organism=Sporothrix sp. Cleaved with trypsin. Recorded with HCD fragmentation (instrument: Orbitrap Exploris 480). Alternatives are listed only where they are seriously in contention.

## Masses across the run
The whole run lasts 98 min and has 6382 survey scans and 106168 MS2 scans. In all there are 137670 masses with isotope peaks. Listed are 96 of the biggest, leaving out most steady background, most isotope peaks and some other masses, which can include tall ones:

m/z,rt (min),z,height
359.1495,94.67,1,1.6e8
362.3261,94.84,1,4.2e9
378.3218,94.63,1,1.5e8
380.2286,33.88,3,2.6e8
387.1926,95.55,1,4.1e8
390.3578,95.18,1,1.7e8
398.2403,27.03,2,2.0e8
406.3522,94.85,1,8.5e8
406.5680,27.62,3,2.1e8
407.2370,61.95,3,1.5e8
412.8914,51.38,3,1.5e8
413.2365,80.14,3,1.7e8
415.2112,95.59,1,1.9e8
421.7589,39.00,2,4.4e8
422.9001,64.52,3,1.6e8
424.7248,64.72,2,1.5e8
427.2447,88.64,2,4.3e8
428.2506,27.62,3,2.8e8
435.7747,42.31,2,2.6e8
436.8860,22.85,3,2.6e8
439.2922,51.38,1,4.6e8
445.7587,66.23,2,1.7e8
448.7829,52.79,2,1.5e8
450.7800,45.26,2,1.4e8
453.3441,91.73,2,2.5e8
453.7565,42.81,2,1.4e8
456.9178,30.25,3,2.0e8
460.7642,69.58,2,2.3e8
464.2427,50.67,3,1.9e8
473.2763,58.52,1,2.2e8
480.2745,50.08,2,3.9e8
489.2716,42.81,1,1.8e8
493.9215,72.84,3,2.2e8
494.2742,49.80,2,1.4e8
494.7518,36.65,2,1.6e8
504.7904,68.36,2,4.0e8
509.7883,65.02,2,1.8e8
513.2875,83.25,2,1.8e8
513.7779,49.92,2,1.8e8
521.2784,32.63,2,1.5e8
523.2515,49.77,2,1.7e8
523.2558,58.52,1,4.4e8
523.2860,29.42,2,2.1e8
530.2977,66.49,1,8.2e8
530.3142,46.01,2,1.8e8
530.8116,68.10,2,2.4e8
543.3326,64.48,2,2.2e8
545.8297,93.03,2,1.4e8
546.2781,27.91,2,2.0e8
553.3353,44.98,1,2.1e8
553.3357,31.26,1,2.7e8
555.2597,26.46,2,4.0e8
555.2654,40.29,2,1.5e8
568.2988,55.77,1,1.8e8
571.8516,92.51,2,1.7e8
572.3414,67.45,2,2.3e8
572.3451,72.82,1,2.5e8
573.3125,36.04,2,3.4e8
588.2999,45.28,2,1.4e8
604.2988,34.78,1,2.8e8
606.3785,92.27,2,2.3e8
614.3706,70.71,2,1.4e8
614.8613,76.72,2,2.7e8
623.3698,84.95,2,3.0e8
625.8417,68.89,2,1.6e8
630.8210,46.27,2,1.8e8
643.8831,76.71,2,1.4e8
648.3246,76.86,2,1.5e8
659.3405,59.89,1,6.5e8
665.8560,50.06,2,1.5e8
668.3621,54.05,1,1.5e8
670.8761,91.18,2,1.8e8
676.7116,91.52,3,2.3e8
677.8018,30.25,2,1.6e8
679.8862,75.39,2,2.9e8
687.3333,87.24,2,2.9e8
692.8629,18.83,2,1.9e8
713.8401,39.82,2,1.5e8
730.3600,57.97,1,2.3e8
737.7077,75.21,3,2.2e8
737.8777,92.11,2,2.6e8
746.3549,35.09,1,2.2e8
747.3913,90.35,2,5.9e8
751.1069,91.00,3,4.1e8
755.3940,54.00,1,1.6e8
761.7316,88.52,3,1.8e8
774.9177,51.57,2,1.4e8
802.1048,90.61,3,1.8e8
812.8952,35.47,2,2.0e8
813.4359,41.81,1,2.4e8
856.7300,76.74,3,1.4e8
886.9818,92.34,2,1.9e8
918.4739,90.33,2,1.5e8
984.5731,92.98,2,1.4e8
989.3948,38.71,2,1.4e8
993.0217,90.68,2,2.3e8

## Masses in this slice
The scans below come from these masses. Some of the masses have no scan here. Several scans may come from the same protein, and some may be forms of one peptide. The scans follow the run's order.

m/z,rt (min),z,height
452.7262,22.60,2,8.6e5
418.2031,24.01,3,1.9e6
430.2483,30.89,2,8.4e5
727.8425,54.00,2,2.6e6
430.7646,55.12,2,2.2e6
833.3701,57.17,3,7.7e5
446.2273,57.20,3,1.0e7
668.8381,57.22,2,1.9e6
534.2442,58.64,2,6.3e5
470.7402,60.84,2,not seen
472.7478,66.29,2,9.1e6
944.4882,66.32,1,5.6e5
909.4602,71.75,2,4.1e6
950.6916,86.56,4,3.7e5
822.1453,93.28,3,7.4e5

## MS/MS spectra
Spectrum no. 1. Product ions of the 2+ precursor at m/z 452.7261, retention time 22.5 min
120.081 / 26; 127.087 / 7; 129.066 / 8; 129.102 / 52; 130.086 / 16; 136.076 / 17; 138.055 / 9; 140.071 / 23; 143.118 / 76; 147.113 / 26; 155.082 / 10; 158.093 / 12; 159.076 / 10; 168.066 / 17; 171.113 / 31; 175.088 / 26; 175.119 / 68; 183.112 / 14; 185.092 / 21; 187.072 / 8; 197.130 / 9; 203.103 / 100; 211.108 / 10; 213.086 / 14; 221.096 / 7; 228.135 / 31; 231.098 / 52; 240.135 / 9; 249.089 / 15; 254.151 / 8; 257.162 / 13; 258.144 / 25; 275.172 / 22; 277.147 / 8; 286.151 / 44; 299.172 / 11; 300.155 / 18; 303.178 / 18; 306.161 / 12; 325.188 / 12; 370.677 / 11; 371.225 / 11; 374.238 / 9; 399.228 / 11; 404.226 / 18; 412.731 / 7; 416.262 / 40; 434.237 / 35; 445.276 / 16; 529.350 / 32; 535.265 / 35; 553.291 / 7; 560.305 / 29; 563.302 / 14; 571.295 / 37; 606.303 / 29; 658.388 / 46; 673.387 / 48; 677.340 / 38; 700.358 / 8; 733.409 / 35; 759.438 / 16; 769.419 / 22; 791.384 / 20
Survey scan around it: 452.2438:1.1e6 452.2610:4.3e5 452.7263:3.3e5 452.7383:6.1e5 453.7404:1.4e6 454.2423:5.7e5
Best hit: FWHSATR
ID confidence: 45%
From: Protein RER1 (RER1, A0ABP0AQI1, Sporothrix eucalyptigena), if the peptide is right
Interpreted peaks:
y1 175.119
y4 434.237
y5 571.295
y5^2 286.151
y1-NH3 158.093
y5-H2O 553.291
y5-H2O^2 277.147
y6-NH3^2 370.677
a2 306.161
immonium F 120.081

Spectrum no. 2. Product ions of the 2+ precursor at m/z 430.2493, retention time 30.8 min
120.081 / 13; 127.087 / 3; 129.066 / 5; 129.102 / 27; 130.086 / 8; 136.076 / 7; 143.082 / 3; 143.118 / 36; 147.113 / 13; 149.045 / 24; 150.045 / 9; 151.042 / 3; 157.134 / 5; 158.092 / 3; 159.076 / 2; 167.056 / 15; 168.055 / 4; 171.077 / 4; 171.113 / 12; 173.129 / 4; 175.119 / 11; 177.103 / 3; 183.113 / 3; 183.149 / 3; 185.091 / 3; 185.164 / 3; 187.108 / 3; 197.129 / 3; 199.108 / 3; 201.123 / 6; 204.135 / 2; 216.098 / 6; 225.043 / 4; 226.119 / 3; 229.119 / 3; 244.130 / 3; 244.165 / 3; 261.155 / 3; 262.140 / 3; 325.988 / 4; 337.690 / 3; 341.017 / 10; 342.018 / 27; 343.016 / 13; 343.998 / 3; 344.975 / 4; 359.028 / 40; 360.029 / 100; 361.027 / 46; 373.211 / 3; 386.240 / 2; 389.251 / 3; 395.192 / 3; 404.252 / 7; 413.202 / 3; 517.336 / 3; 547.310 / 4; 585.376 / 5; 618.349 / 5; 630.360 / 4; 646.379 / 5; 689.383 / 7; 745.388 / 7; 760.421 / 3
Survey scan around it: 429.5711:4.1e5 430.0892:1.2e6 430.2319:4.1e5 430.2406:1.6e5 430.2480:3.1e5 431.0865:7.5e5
Best hit: VAAVEKDK
ID confidence: 65%
Next best: GLAAATLDK (10%)
Interpreted peaks (top candidate):
y1 147.113
y2 262.140
y5 618.349
y6 689.383
y7 760.421
b2 171.113
y1-H2O 129.102
y1-NH3 130.086
y2-H2O 244.130
y3-NH3 373.211
a2 143.118

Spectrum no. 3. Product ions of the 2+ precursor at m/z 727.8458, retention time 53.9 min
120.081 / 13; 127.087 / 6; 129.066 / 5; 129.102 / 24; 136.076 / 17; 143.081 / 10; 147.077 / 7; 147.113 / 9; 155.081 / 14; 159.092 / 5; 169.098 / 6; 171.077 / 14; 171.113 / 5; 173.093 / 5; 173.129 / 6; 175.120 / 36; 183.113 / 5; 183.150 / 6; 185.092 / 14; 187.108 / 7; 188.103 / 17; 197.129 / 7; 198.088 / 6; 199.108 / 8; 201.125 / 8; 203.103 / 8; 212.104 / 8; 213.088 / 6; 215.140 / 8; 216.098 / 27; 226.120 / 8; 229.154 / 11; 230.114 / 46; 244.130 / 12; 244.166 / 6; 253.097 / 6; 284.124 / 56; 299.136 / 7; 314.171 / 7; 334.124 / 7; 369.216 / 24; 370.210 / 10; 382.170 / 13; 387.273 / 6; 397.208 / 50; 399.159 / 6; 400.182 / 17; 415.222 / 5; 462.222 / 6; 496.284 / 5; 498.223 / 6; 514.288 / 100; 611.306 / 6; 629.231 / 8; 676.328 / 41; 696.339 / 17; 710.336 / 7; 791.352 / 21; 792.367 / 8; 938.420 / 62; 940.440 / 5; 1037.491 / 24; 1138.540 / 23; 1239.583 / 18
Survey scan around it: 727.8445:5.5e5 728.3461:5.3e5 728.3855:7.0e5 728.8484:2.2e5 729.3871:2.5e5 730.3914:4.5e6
Best hit: NTTTVFDGSELDR
ID confidence: 99%
From: Vacuolar protein sorting-associated protein 13 (VPS13, A0ABP0CE24, Sporothrix eucalyptigena)
Interpreted peaks:
y1 175.120
y6 676.328
y7 791.352
y8 938.420
y9 1037.491
y10 1138.540
y11 1239.583
b2 216.098
b2-H2O 198.088
b3-H2O 299.136
b4-H2O 400.182
a2 188.103
immonium F 120.081

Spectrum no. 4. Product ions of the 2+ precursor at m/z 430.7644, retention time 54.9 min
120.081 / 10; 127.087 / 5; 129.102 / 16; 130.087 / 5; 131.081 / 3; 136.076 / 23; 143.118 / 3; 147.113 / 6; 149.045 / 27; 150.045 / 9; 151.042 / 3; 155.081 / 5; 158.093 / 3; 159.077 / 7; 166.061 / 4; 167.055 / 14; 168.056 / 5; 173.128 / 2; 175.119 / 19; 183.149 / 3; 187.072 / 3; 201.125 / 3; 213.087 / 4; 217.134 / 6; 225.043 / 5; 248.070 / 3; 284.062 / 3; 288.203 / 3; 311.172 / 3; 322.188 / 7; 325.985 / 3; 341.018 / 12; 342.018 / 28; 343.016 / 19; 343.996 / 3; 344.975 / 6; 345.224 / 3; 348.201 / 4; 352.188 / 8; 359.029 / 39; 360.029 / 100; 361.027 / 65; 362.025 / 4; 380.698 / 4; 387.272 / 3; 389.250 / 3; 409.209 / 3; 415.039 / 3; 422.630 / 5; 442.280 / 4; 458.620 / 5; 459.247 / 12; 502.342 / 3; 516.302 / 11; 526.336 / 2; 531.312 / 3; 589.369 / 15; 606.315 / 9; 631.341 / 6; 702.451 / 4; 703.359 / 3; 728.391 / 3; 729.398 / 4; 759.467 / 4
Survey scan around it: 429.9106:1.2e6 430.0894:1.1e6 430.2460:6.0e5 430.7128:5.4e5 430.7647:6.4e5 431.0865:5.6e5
Best hit: TGISITLR
ID confidence: 90%
From: Vacuolar protein sorting-associated protein 13 (VPS13, A0ABP0CE24, Sporothrix eucalyptigena)
Interpreted peaks:
y1 175.119
y2 288.203
y3 389.250
y5 589.369
y6 702.451
y7 759.467
b2 159.077
y1-NH3 158.093
a2 131.081

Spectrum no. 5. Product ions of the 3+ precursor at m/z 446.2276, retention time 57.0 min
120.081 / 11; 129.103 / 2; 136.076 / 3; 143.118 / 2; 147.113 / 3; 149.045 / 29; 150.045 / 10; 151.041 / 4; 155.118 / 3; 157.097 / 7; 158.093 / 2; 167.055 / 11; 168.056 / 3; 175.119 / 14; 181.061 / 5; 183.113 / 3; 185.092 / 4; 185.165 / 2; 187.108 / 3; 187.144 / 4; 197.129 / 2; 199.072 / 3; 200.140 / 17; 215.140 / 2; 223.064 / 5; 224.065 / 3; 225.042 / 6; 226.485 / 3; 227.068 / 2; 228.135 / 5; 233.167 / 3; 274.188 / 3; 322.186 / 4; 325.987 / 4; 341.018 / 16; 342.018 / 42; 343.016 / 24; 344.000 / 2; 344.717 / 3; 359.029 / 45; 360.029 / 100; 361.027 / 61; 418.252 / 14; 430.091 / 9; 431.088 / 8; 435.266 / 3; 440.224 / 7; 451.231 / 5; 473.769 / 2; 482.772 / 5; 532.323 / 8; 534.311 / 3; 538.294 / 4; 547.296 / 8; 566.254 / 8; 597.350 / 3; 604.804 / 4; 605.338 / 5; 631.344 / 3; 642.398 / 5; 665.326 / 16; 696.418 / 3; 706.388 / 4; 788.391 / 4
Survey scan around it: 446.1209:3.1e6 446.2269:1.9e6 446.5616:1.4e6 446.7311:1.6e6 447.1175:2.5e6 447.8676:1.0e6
Best hit: QDEEFRPFIR
ID confidence: 90%
From: Protein RER1 (RER1, A0ABP0AQI1, Sporothrix eucalyptigena)
Interpreted peaks:
y1 175.119
y3 435.266
y4 532.323
y5^2 344.717
y6^2 418.252
y7^2 482.772
y7^3 322.186
y8^2 547.296
y9^2 604.804
y1-NH3 158.093
y7-H2O^2 473.769
y8-H2O^2 538.294
b2-NH3 227.068
precursor-H2O^3 440.224
immonium F 120.081

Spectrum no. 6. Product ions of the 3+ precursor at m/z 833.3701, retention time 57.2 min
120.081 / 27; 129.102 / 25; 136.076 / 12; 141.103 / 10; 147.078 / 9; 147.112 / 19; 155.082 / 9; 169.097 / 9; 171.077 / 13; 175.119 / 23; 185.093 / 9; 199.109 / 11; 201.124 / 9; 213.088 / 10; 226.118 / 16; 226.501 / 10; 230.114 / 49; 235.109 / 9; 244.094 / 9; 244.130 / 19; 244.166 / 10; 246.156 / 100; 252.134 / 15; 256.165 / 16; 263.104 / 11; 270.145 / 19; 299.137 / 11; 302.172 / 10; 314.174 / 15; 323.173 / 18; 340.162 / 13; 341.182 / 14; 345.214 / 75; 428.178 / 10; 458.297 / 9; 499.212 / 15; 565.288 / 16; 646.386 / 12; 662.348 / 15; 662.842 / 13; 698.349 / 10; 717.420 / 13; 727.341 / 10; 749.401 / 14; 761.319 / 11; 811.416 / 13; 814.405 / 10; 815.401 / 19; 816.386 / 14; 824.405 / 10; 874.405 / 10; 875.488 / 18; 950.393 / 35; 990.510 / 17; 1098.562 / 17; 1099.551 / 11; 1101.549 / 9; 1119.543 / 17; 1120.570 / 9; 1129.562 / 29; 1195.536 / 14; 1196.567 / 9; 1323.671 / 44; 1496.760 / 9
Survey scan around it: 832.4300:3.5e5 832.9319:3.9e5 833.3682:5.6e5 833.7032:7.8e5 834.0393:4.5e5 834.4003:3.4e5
Best hit: unknown

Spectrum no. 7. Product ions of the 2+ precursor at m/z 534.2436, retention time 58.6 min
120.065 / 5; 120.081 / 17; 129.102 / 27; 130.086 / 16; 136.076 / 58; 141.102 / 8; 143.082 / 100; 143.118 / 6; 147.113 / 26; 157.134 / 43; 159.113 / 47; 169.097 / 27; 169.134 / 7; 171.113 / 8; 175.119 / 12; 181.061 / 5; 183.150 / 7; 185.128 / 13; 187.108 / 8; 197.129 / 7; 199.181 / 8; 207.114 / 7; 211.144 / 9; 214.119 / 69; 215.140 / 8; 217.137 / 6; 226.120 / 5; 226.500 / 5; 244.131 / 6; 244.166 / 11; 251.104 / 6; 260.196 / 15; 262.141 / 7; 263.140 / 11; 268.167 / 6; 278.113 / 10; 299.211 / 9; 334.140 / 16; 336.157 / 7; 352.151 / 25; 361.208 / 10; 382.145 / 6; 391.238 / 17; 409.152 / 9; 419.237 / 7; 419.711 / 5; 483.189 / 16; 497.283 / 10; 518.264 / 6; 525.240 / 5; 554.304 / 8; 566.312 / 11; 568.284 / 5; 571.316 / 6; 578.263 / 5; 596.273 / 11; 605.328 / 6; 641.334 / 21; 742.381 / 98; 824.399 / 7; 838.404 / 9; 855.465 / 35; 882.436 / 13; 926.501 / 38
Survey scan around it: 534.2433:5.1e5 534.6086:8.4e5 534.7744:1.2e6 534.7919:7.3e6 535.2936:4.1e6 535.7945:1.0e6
Best hit: QDEEFRPF
ID confidence: 50%
From: Protein RER1 (RER1, A0ABP0AQI1, Sporothrix eucalyptigena), if the peptide is right
Interpreted peaks:
y2 263.140
y3 419.237
y4 566.312
y6 824.399
precursor-H2O^2 525.240
immonium F 120.081

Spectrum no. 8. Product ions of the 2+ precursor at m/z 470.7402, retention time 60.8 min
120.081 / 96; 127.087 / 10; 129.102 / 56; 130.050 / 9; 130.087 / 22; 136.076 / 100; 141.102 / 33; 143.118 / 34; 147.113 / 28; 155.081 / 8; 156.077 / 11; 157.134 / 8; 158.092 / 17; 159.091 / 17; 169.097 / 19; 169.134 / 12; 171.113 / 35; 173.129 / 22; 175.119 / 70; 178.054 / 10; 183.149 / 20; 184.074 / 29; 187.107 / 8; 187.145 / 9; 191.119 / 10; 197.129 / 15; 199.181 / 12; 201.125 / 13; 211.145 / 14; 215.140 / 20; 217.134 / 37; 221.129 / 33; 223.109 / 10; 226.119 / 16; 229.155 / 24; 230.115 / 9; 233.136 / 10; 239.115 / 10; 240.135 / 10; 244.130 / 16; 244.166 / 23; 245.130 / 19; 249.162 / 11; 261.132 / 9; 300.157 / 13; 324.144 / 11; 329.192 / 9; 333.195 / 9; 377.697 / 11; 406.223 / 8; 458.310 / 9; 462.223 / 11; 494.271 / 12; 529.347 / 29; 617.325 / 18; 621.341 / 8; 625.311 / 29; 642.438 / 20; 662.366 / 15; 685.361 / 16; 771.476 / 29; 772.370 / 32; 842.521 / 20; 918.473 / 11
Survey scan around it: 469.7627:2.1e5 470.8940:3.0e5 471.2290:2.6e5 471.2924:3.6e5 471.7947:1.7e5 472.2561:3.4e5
Best hit: APFMATFR
ID confidence: 95%
From: 1-phosphatidylinositol 4-kinase (STT4, A0ABP0DBU2, Sporothrix epigloea)
Interpreted peaks:
y1 175.119
y4 494.271
y5 625.311
y6 772.370
b2 169.097
y1-NH3 158.092
a2 141.102
precursor-NH3^2 462.223
immonium F 120.081

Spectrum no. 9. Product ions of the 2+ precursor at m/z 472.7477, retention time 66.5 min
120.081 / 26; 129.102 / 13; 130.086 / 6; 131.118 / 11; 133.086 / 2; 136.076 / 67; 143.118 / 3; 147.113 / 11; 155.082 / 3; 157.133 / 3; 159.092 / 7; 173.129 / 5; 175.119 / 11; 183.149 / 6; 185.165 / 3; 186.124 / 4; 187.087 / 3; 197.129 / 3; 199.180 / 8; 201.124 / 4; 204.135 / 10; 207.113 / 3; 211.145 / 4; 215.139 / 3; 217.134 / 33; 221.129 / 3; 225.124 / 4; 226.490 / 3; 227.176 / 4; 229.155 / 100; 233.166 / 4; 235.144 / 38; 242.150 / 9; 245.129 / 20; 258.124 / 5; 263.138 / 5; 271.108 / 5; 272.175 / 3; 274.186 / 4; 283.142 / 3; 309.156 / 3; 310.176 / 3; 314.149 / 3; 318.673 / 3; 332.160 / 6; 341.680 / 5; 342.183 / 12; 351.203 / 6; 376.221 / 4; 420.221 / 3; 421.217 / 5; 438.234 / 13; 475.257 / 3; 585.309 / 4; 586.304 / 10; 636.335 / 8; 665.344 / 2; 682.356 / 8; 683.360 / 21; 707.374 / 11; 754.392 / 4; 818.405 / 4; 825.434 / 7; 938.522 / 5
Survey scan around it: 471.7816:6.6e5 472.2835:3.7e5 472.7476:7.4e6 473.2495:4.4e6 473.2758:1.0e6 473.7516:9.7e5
Best hit: YVPFSFGK
ID confidence: 99%
From: Protein RER1 (RER1, A0ABP0AQI1, Sporothrix eucalyptigena)
Interpreted peaks:
y1 147.113
y2 204.135
y3 351.203
y4 438.234
y5 585.309
y6 682.356
y6^2 341.680
b2 263.138
y1-H2O 129.102
y1-NH3 130.086
y2-H2O 186.124
y4-H2O 420.221
b2-H2O 245.129
b3-H2O 342.183
a2 235.144
PFS-H2O internal 314.149
PFS internal 332.160
immonium F 120.081
immonium Y 136.076

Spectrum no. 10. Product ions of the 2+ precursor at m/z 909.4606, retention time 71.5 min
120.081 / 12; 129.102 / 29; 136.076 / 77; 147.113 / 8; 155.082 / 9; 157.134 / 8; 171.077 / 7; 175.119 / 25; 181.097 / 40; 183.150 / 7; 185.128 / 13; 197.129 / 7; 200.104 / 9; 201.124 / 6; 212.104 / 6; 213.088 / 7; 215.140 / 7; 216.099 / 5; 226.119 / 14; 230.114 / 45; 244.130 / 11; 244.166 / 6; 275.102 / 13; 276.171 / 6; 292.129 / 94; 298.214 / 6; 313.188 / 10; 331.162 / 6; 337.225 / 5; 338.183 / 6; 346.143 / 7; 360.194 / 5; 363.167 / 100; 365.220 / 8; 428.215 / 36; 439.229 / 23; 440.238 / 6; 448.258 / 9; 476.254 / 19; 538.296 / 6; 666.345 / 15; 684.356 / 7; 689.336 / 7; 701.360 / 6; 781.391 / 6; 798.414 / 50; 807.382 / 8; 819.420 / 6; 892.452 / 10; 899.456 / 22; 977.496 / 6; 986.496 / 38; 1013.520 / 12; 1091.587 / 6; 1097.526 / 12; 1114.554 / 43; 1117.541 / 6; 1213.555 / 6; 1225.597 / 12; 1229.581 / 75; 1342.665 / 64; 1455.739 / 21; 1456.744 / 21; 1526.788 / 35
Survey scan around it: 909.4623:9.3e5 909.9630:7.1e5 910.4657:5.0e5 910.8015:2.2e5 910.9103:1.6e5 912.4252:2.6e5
Best hit: YQALLDQSTPYVTYR
ID confidence: 99%
From: Protein RER1 (RER1, A0ABP0AQI1, Sporothrix eucalyptigena)
Interpreted peaks:
y1 175.119
y2 338.183
y3 439.229
y4 538.296
y5 701.360
y6 798.414
y7 899.456
y8 986.496
y9 1114.554
y10 1229.581
y11 1342.665
y12 1455.739
y13 1526.788
b2 292.129
b3 363.167
b4 476.254
y6-NH3 781.391
y9-NH3 1097.526
y14-NH3^2 819.420
b2-NH3 275.102
b3-NH3 346.143
a4 448.258
AL-CO internal 157.134
AL internal 185.128
QA internal 200.104
VT internal 201.124
QS internal 216.099
ALL internal 298.214
QAL internal 313.188
PYV internal 360.194
immonium Y 136.076
y12 iso1 1456.744

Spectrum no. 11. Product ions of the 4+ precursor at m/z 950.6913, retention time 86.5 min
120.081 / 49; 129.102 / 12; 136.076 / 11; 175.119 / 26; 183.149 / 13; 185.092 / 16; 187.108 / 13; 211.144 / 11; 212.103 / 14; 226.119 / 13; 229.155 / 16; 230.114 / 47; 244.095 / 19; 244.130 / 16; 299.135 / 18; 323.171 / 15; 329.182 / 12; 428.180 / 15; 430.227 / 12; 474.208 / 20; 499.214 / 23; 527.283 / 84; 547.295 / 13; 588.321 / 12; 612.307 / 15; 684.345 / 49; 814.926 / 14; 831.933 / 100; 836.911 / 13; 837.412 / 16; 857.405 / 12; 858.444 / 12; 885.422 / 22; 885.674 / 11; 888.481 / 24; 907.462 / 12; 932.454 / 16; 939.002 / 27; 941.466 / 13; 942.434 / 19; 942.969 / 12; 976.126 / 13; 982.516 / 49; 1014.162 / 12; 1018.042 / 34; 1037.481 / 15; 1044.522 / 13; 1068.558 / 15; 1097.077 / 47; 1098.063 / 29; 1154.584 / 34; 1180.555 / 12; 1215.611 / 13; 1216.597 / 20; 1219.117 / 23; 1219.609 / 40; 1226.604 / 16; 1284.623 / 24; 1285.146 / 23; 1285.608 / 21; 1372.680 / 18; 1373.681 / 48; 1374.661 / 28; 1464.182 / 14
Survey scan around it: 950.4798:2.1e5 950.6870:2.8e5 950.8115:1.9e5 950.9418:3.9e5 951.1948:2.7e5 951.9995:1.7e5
Best hit: none found

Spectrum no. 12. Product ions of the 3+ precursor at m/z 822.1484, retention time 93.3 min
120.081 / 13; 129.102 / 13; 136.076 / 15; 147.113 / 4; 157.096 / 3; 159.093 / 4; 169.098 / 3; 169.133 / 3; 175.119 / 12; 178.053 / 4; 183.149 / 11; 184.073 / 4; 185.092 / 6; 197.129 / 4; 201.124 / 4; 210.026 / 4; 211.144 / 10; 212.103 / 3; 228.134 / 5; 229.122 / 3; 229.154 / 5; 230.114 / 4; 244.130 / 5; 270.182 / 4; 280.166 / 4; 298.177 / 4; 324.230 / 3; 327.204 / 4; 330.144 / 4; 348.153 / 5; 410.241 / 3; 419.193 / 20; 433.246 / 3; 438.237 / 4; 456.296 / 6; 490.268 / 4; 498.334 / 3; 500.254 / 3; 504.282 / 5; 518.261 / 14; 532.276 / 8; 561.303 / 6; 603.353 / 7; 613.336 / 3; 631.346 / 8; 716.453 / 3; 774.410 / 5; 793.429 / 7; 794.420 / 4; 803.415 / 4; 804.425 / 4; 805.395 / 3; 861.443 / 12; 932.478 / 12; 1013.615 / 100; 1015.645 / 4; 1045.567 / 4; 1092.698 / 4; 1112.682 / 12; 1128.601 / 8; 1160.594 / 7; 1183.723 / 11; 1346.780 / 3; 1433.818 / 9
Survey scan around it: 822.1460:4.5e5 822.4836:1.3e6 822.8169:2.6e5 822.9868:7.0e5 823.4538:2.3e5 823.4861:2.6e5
Best hit: GVIGVATKPVIGVLDLASNVSEGIR
ID confidence: 90%
From: Vacuolar protein sorting-associated protein 13 (VPS13, A0ABP0CE24, Sporothrix eucalyptigena)
Interpreted peaks:
y1 175.119
y5 561.303
y7 774.410
y8 861.443
y9 932.478
y10 1045.567
y11 1160.594
b2 157.096
b3 270.182
b4 327.204
y4-NH3^2 229.122
a2 129.102

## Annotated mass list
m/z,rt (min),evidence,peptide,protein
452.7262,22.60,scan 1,FWHSATR (only a guess),"RER1, if the peptide is right"
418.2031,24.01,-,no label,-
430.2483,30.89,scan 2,VAAVEKDK (uncertain),-
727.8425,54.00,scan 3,NTTTVFDGSELDR,VPS13
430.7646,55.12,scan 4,TGISITLR,VPS13
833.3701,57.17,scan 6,no label,-
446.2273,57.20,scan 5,QDEEFRPFIR,RER1
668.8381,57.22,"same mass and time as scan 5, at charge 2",QDEEFRPFIR,RER1
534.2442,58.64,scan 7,QDEEFRPF (uncertain),"RER1, if the peptide is right"
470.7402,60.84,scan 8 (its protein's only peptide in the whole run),APFMATFR,STT4 (rests on one peptide)
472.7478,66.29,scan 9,YVPFSFGK,RER1
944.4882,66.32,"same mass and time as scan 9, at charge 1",YVPFSFGK,RER1
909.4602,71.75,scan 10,YQALLDQSTPYVTYR,RER1
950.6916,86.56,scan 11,no label,-
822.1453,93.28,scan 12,GVIGVATKPVIGVLDLASNVSEGIR,VPS13

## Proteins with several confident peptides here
- Scans 3, 4 and 12: 3 peptides of Vacuolar protein sorting-associated protein 13 (VPS13, A0ABP0CE24, Sporothrix eucalyptigena). These scans cover residues 3162-3199 and 3286-3293 of its 3330 residues.
- Scans 5, 9 and 10: 3 peptides of Protein RER1 (RER1, A0ABP0AQI1, Sporothrix eucalyptigena). These scans cover residues 25-39, 106-115 and 175-182 of its 191 residues. Scans 1 and 7 may belong here too.